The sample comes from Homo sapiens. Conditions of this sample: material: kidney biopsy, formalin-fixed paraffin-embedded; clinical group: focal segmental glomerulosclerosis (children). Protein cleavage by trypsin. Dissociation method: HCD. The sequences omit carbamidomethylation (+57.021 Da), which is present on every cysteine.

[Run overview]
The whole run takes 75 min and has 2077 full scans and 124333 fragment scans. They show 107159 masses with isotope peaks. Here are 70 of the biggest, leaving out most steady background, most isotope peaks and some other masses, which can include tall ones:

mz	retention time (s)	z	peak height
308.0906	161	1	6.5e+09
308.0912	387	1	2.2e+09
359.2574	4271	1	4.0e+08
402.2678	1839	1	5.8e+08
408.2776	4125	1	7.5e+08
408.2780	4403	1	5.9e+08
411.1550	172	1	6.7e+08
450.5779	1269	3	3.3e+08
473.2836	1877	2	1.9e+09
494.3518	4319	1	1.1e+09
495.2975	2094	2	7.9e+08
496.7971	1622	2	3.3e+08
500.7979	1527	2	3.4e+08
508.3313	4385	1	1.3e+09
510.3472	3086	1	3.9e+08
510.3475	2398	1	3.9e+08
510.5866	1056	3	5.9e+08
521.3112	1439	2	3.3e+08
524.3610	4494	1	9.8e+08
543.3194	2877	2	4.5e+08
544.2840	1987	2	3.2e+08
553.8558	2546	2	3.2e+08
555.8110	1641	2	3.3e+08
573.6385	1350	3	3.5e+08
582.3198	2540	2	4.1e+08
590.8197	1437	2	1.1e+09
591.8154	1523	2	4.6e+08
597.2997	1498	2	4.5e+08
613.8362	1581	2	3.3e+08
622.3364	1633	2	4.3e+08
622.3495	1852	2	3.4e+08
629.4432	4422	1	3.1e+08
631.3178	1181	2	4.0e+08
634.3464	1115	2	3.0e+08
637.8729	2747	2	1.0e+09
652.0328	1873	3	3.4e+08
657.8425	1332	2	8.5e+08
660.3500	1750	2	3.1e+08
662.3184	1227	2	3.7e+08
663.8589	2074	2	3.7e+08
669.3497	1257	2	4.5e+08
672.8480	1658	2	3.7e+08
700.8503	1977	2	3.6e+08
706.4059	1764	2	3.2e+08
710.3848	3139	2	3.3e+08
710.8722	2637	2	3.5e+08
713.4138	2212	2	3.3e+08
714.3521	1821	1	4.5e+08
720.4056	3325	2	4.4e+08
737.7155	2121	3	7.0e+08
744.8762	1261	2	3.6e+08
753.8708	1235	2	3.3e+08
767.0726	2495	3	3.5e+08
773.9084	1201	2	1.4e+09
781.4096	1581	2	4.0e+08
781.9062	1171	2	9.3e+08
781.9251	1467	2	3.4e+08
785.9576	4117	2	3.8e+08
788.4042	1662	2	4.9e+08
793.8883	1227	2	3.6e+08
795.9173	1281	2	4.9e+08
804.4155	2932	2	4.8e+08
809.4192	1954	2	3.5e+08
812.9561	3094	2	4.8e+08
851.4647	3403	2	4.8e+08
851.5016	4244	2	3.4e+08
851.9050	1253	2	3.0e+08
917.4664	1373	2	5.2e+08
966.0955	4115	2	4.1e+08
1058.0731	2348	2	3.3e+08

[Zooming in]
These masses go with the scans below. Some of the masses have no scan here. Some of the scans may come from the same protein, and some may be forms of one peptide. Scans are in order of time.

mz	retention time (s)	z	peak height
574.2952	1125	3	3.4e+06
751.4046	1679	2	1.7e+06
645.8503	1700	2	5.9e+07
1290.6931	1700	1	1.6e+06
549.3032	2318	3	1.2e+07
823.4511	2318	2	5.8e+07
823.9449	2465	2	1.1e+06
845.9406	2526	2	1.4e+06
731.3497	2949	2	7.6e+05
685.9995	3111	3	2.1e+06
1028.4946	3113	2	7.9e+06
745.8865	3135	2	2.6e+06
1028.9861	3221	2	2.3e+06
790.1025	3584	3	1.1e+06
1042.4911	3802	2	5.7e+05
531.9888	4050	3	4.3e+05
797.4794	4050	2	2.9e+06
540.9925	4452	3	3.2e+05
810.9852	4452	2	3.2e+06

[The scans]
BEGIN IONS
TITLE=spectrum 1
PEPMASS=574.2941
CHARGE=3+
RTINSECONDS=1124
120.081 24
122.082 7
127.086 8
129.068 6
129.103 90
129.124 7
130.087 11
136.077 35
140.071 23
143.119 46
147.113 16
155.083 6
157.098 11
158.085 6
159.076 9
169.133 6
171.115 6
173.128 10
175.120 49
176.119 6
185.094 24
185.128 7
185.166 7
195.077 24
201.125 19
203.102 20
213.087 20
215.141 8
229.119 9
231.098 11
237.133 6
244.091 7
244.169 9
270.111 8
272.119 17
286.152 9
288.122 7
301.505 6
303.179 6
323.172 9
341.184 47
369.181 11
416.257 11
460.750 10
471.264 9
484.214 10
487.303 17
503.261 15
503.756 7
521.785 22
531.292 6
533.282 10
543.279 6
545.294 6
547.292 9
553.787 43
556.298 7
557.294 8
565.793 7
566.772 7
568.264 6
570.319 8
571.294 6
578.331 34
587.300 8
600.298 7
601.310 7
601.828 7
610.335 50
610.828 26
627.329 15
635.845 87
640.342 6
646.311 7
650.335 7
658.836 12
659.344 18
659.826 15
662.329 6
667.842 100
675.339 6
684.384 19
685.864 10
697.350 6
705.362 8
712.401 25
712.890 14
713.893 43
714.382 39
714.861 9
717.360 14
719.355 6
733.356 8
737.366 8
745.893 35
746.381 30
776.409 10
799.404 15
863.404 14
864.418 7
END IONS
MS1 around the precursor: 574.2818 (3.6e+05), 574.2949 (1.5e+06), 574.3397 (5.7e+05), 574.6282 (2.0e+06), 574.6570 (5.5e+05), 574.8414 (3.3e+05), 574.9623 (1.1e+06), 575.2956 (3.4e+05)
What each peak is: 175.120 (y1); 303.179 (y2); 416.257 (y3); 487.303 (y4); 863.404 (y7); 503.261 (y8^2); 553.787 (y9^2); 610.335 (y10^2); 667.842 (y11^2); 717.360 (y12^2); 745.893 (y13^2); 231.098 (b2); 288.122 (b3); 286.152 (y2-17); 684.384 (y6-64); 799.404 (y7-64); 471.264 (y8-64^2); 521.785 (y9-64^2); 578.331 (y10-64^2); 601.310 (y10-18^2); 635.845 (y11-64^2); 658.836 (y11-18^2); 713.893 (y13-64^2); 737.366 (y13-17^2); 213.087 (b2-18); 270.111 (b3-18); 369.181 (b4-18); 203.102 (a2); 659.344 (y11-18^2 M+1)
Matches:
1) ETGVDLTK[Methyl]DNM[Oxidation]ALQR	high

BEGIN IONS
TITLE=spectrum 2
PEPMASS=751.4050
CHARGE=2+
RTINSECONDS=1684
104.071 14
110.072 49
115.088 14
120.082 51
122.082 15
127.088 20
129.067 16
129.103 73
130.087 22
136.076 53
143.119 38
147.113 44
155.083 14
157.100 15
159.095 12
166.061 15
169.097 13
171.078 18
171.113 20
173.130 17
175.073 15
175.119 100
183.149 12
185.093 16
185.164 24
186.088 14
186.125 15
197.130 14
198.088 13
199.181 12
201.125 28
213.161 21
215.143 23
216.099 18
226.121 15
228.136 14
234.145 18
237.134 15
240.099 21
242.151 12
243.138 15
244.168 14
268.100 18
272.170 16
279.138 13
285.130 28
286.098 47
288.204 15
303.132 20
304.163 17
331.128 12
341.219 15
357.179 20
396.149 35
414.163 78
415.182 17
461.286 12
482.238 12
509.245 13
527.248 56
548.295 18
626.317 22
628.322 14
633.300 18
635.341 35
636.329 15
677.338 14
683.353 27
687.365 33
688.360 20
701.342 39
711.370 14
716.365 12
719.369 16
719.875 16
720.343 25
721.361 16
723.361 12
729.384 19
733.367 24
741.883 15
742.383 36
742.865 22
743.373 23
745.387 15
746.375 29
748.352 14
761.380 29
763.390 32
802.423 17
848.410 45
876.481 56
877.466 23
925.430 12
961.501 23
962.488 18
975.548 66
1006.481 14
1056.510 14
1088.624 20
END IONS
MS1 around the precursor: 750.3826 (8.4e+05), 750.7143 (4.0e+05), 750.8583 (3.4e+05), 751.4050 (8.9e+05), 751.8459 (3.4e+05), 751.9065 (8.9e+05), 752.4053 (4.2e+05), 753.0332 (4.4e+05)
What each peak is: 147.113 (y1); 234.145 (y2); 635.341 (y7); 763.390 (y8); 876.481 (y9); 975.548 (y10); 1088.624 (y11); 414.163 (b3); 527.248 (b4); 626.317 (b5); 129.103 (y1-18); 130.087 (y1-17); 745.387 (y8-18); 746.375 (y8-17); 396.149 (b3-18); 509.245 (b4-18); 742.383 (prec-18^2); 228.136 (internal GGL); 303.132 (internal QSS); 341.219 (internal QIV)
Matches:
1) [Formyl]-EQQIVIQSSGGLSK	high

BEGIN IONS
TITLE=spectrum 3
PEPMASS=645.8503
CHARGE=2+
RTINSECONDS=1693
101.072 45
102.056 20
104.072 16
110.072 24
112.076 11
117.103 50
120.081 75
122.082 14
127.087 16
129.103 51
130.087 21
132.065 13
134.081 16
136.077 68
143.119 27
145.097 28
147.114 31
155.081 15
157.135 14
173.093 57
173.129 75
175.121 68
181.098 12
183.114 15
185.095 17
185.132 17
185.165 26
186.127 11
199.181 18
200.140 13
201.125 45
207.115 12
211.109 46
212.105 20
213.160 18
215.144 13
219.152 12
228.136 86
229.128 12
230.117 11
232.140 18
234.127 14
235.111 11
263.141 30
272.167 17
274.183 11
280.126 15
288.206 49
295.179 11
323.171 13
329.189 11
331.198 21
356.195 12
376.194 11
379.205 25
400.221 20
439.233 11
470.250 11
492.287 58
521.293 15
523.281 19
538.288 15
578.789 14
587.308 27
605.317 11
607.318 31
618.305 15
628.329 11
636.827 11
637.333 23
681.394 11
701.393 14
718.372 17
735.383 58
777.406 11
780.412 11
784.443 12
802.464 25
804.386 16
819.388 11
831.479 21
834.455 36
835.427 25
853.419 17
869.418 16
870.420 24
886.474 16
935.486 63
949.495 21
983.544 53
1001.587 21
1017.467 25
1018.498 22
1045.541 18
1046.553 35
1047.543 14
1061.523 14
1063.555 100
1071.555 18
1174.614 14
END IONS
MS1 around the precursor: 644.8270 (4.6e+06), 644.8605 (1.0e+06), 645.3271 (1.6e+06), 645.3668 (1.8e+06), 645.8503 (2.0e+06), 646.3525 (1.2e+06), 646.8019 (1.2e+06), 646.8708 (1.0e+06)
What each peak is: 175.121 (y1); 232.140 (y2); 379.205 (y3); 492.287 (y4); 607.318 (y5); 735.383 (y6); 834.455 (y7); 935.486 (y8); 1063.555 (y9); 228.136 (b2); 356.195 (b3); 1045.541 (y9-18); 523.281 (y9-18^2); 587.308 (y10-18^2); 211.109 (b2-17); 439.233 (b4-18); 538.288 (b5-18); 200.140 (a2); 636.827 (prec-18^2); 637.333 (prec-17^2); 101.072 (immonium Q); 120.081 (immonium F)
Matches:
1) VQQTVQDLFGR	very high

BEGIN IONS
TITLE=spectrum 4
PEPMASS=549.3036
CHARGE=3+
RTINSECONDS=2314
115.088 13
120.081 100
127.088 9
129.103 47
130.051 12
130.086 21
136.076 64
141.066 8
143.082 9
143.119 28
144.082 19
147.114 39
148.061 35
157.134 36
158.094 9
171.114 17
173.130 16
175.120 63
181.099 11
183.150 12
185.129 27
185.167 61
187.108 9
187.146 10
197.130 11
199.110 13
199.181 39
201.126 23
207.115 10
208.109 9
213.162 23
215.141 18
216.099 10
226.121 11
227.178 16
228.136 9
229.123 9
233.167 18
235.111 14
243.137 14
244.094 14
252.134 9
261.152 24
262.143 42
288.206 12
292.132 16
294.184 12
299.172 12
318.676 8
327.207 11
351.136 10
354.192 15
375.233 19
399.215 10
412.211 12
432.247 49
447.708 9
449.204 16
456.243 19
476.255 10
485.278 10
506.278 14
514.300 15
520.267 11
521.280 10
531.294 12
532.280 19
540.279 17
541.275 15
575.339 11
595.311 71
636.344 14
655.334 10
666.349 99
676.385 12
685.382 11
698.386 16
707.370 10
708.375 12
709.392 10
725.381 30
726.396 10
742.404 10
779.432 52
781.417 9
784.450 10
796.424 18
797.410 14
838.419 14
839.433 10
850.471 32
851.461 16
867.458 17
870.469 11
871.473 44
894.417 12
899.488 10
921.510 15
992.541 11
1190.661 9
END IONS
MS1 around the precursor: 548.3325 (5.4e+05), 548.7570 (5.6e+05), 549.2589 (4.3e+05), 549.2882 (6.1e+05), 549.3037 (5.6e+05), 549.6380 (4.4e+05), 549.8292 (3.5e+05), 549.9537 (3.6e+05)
What each peak is: 147.114 (y1); 262.143 (y2); 432.247 (y4); 595.311 (y5); 666.349 (y6); 779.432 (y7); 850.471 (y8); 921.510 (y9); 992.541 (y10); 1190.661 (y12); 213.162 (b2); 327.207 (b3); 456.243 (b4); 725.381 (b7); 796.424 (b8); 867.458 (b9); 129.103 (y1-18); 130.086 (y1-17); 708.375 (y14-18^2); 636.344 (b6-18); 707.370 (b7-18); 185.167 (a2); 292.132 (internal AYG); 449.204 (internal YGLD); 136.076 (immonium Y)
Matches:
1) VINEPTAAALAYGLDK	very high

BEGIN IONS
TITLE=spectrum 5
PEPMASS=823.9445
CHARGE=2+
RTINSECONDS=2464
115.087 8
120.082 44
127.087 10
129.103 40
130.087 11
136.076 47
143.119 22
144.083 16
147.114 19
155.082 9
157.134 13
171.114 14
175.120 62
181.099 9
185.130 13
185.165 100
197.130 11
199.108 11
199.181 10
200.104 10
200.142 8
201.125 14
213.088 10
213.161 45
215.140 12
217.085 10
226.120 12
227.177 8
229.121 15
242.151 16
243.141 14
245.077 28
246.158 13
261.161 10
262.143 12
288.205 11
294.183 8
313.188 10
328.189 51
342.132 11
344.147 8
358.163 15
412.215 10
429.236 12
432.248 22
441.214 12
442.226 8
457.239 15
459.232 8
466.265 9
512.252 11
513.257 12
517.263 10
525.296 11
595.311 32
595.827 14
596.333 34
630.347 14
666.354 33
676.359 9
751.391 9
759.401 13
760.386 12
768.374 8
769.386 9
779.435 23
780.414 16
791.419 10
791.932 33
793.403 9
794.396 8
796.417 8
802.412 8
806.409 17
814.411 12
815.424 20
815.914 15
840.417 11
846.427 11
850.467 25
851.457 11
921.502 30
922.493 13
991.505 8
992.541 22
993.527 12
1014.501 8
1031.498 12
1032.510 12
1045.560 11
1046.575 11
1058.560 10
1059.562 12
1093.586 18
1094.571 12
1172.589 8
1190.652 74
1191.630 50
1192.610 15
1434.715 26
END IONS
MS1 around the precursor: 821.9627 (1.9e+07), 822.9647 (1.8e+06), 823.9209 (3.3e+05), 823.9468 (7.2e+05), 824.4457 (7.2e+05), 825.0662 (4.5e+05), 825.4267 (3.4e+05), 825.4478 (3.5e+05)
Against scan 4, the neutral mass is about 0.99 Da heavier. The peaks in common include scan 4's y4, y5, y6, y7, y8, y9, y10 and y12. Shifted by that mass: that scan's b3 to 328.189.
What each peak is: 147.114 (y1); 262.143 (y2); 432.248 (y4); 595.311 (y5); 666.354 (y6); 779.435 (y7); 850.467 (y8); 921.502 (y9); 992.541 (y10); 1093.586 (y11); 1190.652 (y12); 595.827 (y12^2); 1434.715 (y14); 213.161 (b2); 328.189 (b3); 129.103 (y1-18); 130.087 (y1-17); 185.165 (a2); 815.424 (prec-17^2); 342.132 (internal N[Deamidated]EP); 358.163 (internal IN[Deamidated]E); 136.076 (immonium Y)
Matches:
1) VIN[Deamidated]EPTAAALAYGLDK	very high

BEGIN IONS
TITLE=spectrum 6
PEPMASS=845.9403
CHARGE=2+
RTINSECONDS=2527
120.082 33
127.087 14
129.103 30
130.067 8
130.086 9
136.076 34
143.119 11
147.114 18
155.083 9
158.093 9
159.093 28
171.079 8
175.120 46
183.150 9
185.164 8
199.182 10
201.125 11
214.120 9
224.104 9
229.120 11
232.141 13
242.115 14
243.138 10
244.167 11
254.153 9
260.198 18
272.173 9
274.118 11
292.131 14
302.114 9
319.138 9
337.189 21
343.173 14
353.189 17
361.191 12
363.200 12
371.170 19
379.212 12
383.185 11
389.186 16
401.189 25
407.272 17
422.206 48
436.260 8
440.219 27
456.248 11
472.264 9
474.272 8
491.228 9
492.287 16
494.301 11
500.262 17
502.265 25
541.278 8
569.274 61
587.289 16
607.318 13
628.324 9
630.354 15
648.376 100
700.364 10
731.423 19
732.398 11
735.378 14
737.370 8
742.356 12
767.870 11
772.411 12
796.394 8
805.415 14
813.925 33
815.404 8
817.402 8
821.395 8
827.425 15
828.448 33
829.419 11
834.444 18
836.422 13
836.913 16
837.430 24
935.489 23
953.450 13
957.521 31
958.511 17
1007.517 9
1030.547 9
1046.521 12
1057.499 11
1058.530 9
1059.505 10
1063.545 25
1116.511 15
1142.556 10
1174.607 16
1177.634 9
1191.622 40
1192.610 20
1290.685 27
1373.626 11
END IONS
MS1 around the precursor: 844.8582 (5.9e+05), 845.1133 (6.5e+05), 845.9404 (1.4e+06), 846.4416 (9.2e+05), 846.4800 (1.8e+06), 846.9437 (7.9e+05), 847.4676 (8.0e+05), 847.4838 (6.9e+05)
What each peak is: 175.120 (y1); 232.141 (y2); 379.212 (y3); 492.287 (y4); 607.318 (y5); 735.378 (y6); 834.444 (y7); 935.489 (y8); 1063.545 (y9); 1191.622 (y10); 1290.685 (y11); 772.411 (y13^2); 401.189 (b3); 500.262 (b4); 628.324 (b5); 158.093 (y1-17); 1046.521 (y9-17); 1174.607 (y10-17); 337.189 (b3-64); 836.913 (prec-18^2); 837.430 (prec-17^2); 456.248 (internal VQDL); 120.082 (immonium F)
Matches:
1) M[Oxidation]PK[Formyl]VQQTVQDLFGR	low
2) [Formyl]-M[Oxidation]PKVQQTVQDLFGR	low
Positional isomers that this scan does not fully resolve.

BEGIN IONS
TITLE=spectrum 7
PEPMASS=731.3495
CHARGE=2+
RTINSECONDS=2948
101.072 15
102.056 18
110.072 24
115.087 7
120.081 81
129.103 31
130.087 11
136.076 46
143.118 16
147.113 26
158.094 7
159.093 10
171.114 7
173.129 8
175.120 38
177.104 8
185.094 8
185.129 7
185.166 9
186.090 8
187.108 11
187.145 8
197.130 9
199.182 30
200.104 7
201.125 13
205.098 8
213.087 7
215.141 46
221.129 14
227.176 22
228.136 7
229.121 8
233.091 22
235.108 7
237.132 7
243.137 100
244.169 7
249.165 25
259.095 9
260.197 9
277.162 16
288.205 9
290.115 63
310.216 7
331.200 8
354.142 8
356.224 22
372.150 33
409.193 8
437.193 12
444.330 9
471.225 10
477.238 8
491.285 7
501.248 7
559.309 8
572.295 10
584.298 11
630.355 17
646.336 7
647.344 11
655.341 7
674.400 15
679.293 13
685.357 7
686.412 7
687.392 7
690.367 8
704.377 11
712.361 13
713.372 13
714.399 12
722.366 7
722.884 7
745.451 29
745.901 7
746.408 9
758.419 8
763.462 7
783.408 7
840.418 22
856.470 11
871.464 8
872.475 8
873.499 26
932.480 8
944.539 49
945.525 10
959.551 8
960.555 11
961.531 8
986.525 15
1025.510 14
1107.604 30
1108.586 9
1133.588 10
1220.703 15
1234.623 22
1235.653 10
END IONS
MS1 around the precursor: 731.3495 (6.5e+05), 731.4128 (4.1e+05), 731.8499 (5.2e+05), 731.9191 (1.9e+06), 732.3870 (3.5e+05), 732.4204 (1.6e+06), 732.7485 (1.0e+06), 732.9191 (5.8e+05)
What each peak is: 372.150 (y3); 471.225 (y4); 584.298 (y5); 655.341 (y6); 712.361 (y7); 783.408 (y8); 840.418 (y9); 1025.510 (y11); 233.091 (b2); 290.115 (b3); 679.293 (b7); 354.142 (y3-18); 205.098 (a2); 200.104 (internal AGA); 101.072 (immonium Q); 102.056 (immonium E); 110.072 (immonium H); 120.081 (immonium F)
Matches:
1) [Formyl]-GFGFGQGAGALVHSE	high

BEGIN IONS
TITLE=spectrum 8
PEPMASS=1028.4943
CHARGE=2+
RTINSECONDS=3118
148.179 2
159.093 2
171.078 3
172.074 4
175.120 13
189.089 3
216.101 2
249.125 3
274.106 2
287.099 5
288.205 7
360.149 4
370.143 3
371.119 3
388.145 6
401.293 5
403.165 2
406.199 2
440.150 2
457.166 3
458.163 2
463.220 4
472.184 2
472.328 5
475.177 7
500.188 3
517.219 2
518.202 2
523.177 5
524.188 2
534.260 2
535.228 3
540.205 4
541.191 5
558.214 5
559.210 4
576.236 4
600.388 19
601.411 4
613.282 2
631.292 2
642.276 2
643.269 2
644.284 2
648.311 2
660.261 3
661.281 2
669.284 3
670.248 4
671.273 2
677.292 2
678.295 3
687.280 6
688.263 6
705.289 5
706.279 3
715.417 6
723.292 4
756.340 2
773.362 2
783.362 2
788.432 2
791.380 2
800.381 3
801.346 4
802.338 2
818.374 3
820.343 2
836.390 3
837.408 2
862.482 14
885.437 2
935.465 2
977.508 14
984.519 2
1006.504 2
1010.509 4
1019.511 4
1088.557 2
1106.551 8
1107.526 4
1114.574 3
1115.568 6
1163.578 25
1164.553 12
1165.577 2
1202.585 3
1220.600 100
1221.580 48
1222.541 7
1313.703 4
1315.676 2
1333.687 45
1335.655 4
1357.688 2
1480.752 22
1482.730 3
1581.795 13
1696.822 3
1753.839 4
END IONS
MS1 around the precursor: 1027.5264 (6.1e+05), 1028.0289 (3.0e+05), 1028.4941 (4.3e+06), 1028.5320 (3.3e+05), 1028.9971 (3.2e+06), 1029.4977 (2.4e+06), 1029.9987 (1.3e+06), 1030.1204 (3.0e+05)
What each peak is: 175.120 (y1); 288.205 (y2); 401.293 (y3); 472.328 (y4); 600.388 (y5); 715.417 (y6); 862.482 (y7); 977.508 (y8); 1106.551 (y9); 1163.578 (y10); 1220.600 (y11); 1333.687 (y12); 1480.752 (y13); 1581.795 (y14); 1696.822 (y15); 1753.839 (y16); 189.089 (b2); 360.149 (b4); 475.177 (b5); 576.236 (b6); 723.292 (b7); 836.390 (b8); 1088.557 (y9-18); 1202.585 (y11-18); 1315.676 (y12-18); 171.078 (b2-18); 457.166 (b5-18); 458.163 (b5-17); 558.214 (b6-18); 559.210 (b6-17); 705.289 (b7-18); 706.279 (b7-17); 818.374 (b8-18); 172.074 (internal NG); 216.101 (internal TN); 249.125 (internal TF); 274.106 (internal GDT); 287.099 (internal NGD)
Matches:
1) STNGDTFLGGEDFDQALLR	very high

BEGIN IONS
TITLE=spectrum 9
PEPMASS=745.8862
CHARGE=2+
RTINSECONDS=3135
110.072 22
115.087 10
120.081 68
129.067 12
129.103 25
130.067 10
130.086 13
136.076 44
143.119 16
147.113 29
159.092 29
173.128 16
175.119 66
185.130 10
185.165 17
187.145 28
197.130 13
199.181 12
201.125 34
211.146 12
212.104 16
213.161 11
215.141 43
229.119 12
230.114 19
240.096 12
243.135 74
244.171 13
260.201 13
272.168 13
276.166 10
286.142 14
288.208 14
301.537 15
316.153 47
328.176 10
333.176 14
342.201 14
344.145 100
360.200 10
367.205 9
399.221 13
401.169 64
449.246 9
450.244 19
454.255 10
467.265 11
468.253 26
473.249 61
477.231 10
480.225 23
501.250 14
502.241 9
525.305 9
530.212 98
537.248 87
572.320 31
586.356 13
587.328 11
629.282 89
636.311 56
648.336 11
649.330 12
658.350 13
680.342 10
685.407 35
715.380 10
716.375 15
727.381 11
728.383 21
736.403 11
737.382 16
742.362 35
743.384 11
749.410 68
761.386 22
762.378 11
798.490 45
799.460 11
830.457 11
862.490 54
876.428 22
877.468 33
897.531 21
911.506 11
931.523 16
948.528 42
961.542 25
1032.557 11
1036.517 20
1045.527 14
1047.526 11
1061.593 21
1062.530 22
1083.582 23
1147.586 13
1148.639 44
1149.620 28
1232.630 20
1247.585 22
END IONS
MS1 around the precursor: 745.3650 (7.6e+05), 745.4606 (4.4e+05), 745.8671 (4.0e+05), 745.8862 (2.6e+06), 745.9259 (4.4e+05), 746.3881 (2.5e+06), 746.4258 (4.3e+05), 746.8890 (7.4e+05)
What each peak is: 175.119 (y1); 276.166 (y2); 480.225 (y4); 537.248 (y5); 636.311 (y6); 749.410 (y7); 862.490 (y8); 961.542 (y9); 344.145 (b3); 401.169 (b4); 530.212 (b5); 629.282 (b6); 742.362 (b7); 473.249 (y5-64); 572.320 (y6-64); 798.490 (y8-64); 316.153 (a3); 286.142 (internal DIG); 342.201 (internal EVI)
Matches:
1) [Formyl]-SDIGEVILVGGM[Oxidation]TR	high

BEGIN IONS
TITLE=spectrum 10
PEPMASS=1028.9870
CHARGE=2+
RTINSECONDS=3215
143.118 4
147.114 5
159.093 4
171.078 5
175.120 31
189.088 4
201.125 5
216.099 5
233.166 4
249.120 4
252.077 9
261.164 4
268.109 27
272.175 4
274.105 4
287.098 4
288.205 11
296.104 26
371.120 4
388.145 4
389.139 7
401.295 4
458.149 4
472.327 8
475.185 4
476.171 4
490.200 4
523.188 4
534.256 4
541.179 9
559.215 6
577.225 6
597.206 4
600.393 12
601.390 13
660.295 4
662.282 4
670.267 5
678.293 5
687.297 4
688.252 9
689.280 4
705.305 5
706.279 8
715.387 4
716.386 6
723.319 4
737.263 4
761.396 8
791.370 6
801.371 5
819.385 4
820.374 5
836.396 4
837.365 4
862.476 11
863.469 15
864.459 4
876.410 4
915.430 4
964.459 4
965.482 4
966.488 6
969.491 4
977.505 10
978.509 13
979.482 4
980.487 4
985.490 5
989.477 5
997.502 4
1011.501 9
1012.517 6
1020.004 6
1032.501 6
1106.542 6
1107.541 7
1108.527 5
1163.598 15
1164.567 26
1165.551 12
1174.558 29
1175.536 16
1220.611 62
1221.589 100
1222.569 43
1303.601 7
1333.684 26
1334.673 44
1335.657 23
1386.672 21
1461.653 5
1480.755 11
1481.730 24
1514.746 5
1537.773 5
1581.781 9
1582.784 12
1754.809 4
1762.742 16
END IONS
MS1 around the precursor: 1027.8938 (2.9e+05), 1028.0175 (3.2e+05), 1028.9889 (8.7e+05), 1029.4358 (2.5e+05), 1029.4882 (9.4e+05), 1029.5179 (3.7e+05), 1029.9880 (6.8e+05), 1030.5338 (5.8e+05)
Against scan 8, the neutral mass is about 0.99 Da heavier. The peaks in common include that scan's b2, b5, b8, y1, y2, y3 and y4. Moved by the same mass: that scan's y6 to 716.386, y7 to 863.469, y8 to 978.509, y9 to 1107.541, y10 to 1164.567.
What each peak is: 175.120 (y1); 288.205 (y2); 401.295 (y3); 472.327 (y4); 716.386 (y6); 863.469 (y7); 978.509 (y8); 1107.541 (y9); 1164.567 (y10); 1221.589 (y11); 1334.673 (y12); 1481.730 (y13); 1582.784 (y14); 1754.809 (y16); 189.088 (b2); 475.185 (b5); 836.396 (b8); 171.078 (b2-18); 458.149 (b5-17); 706.279 (b7-17); 274.105 (internal GDT); 287.098 (internal NGD)
Matches:
1) STNGDTFLGGEDFDQ[Deamidated]ALLR	low

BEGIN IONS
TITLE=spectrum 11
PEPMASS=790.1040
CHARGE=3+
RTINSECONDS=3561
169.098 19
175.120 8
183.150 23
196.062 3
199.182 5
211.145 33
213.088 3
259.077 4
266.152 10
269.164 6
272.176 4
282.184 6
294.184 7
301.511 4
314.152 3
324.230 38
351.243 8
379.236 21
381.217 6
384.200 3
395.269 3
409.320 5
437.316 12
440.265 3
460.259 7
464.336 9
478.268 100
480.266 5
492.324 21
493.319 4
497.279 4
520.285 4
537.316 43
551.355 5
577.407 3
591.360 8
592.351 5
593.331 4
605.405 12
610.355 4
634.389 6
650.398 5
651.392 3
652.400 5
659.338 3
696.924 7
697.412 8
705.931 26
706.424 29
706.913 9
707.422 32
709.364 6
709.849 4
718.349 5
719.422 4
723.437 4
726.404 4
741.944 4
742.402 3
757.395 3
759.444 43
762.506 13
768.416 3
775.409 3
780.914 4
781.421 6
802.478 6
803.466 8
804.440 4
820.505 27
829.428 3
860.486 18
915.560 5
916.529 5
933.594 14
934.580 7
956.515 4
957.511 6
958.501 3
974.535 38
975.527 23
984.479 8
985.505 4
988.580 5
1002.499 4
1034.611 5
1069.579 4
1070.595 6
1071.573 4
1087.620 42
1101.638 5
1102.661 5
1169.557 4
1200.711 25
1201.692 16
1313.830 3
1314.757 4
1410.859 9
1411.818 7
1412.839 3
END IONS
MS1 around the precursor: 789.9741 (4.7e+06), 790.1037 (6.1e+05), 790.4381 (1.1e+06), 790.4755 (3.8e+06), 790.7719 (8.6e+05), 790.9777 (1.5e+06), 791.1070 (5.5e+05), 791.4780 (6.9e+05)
What each peak is: none made
Matches: no peptide assigned

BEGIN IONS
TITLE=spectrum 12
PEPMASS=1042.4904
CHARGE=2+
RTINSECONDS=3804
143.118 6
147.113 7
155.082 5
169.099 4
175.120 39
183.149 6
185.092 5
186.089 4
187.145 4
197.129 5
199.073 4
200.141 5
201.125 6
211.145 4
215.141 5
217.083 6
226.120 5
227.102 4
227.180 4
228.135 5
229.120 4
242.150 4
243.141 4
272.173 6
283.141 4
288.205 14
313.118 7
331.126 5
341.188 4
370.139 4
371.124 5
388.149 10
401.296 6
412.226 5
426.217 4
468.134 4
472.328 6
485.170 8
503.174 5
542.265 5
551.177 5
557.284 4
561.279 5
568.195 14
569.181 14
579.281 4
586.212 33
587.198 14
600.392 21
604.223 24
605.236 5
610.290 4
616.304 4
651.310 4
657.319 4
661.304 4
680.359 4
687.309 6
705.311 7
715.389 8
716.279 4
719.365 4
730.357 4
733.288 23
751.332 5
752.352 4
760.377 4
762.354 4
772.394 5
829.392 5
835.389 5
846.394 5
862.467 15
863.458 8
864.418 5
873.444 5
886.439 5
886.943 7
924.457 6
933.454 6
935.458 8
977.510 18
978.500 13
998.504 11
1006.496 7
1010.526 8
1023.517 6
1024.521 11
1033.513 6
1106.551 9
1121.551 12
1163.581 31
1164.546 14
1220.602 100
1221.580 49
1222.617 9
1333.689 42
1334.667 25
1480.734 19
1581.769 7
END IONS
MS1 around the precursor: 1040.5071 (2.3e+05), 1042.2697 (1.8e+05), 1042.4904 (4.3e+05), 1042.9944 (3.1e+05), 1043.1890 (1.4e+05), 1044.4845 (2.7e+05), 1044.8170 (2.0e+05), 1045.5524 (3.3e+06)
Compared with scan 8, the neutral mass is about 27.99 Da heavier. The peaks in common include that scan's y7, y8, y9, y10, y11, y12, y13 and y14. Moved by the same mass: scan 8's b2 to 217.083, b4 to 388.149, b5 to 503.174, b6 to 604.223.
What each peak is: 175.120 (y1); 288.205 (y2); 472.328 (y4); 600.392 (y5); 862.467 (y7); 977.510 (y8); 1106.551 (y9); 1163.581 (y10); 1220.602 (y11); 1333.689 (y12); 1480.734 (y13); 1581.769 (y14); 217.083 (b2); 331.126 (b3); 388.149 (b4); 503.174 (b5); 604.223 (b6); 199.073 (b2-18); 313.118 (b3-18); 370.139 (b4-18); 371.124 (b4-17); 485.170 (b5-18); 586.212 (b6-18); 587.198 (b6-17); 733.288 (b7-18); 228.135 (internal LGG)
Matches:
1) [Formyl]-STNGDTFLGGEDFDQALLR	moderate
2) S[Formyl]TNGDTFLGGEDFDQALLR	very low
3) ST[Formyl]NGDTFLGGEDFDQALLR	very low
Positional isomers that this scan does not fully resolve.

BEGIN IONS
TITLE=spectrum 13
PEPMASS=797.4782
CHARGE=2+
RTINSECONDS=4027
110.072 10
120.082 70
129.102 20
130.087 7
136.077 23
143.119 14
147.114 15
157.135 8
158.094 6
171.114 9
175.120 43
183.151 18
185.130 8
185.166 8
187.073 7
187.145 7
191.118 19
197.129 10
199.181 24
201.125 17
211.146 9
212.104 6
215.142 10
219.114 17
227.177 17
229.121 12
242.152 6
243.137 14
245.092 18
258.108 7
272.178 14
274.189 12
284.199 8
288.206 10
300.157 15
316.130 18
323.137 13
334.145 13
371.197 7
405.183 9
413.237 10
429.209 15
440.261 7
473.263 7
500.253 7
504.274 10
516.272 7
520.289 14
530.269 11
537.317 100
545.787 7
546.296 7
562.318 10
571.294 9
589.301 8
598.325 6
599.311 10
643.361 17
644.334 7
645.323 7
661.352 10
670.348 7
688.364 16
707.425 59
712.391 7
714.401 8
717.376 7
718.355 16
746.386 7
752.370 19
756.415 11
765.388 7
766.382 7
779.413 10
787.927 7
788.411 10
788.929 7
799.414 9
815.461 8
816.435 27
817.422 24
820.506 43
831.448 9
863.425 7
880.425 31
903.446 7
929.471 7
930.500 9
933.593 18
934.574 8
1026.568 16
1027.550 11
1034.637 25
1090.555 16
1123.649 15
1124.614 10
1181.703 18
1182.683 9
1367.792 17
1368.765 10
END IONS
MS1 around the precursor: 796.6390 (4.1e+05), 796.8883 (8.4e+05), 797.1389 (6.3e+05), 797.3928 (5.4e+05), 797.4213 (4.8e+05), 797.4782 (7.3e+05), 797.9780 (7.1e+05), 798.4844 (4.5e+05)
What each peak is: 175.120 (y1); 440.261 (y4); 537.317 (y5); 707.425 (y7); 820.506 (y8); 933.593 (y9); 1034.637 (y10); 1181.703 (y11); 1367.792 (y13); 227.177 (b2); 284.199 (b3); 413.237 (b4); 661.352 (b6); 158.094 (y1-17); 520.289 (y5-17); 644.334 (b6-17); 199.181 (a2); 300.157 (internal LGQ[Deamidated]); 120.082 (immonium F)
Matches:
1) LLGQ[Deamidated]FTLIGIPPAPR	very high

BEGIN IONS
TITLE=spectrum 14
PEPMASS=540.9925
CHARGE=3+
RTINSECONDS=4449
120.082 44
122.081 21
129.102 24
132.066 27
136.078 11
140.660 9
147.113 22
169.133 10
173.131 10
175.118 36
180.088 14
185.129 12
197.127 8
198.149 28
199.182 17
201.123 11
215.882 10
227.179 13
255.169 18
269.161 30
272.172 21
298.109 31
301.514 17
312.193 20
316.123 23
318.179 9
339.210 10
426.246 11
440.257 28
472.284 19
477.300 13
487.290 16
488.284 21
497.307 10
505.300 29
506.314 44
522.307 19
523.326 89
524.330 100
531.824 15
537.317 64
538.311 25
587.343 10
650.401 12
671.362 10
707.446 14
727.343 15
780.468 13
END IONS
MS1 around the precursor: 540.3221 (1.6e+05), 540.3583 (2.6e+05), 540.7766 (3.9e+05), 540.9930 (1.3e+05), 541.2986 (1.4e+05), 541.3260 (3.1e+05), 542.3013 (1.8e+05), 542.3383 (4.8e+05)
Against scan 13, this peptide measures about 27.01 Da heavier. Shared peaks include that scan's y1 and y5. Shifted by that mass: scan 13's b4 to 440.257.
What each peak is: 175.118 (y1); 272.172 (y2); 537.317 (y5); 269.161 (y5^2); 650.401 (y6); 255.169 (b2); 312.193 (b3); 440.257 (b4); 227.179 (a2); 120.082 (immonium F)
Matches:
1) [Formyl]-LLGQFTLIGIPPAPR	high

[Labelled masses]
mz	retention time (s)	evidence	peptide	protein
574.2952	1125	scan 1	ETGVDLTK[Methyl]DNM[Oxidation]ALQR	HSPA9
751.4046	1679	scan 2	[Formyl]-EQQIVIQSSGGLSK	HSPA9
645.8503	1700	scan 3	VQQTVQDLFGR	HSPA9
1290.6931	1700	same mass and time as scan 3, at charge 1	VQQTVQDLFGR	HSPA9
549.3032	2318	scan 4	VINEPTAAALAYGLDK	HSPA9
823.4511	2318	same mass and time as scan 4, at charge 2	VINEPTAAALAYGLDK	HSPA9
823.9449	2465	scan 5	VIN[Deamidated]EPTAAALAYGLDK	HSPA9
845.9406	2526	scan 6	M[Oxidation]PK[Formyl]VQQTVQDLFGR (site uncertain)	HSPA9
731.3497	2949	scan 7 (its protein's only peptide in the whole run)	[Formyl]-GFGFGQGAGALVHSE	CSRP1 (rests on one peptide)
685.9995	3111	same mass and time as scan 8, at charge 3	STNGDTFLGGEDFDQALLR	HSPA9
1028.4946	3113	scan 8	STNGDTFLGGEDFDQALLR	HSPA9
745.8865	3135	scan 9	[Formyl]-SDIGEVILVGGM[Oxidation]TR	HSPA9
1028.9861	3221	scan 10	STNGDTFLGGEDFDQ[Deamidated]ALLR (uncertain)	HSPA9, if the peptide is right
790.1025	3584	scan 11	no label	-
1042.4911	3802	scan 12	[Formyl]-STNGDTFLGGEDFDQALLR (site uncertain)	HSPA9
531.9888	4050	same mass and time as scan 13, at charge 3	LLGQ[Deamidated]FTLIGIPPAPR	HSPA9
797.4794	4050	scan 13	LLGQ[Deamidated]FTLIGIPPAPR	HSPA9
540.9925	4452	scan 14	[Formyl]-LLGQFTLIGIPPAPR	HSPA9
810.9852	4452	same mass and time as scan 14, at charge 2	[Formyl]-LLGQFTLIGIPPAPR	HSPA9

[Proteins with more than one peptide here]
- Scans 1, 2, 3, 4, 5, 6, 8, 9, 12, 13 and 14: 8 peptides of Stress-70 protein, mitochondrial (HSPA9, P38646). These scans cover residues 219-234, 266-284, 293-307, 378-405, 499-513 and 542-555 of its 679 residues. Scan 10 may belong here too.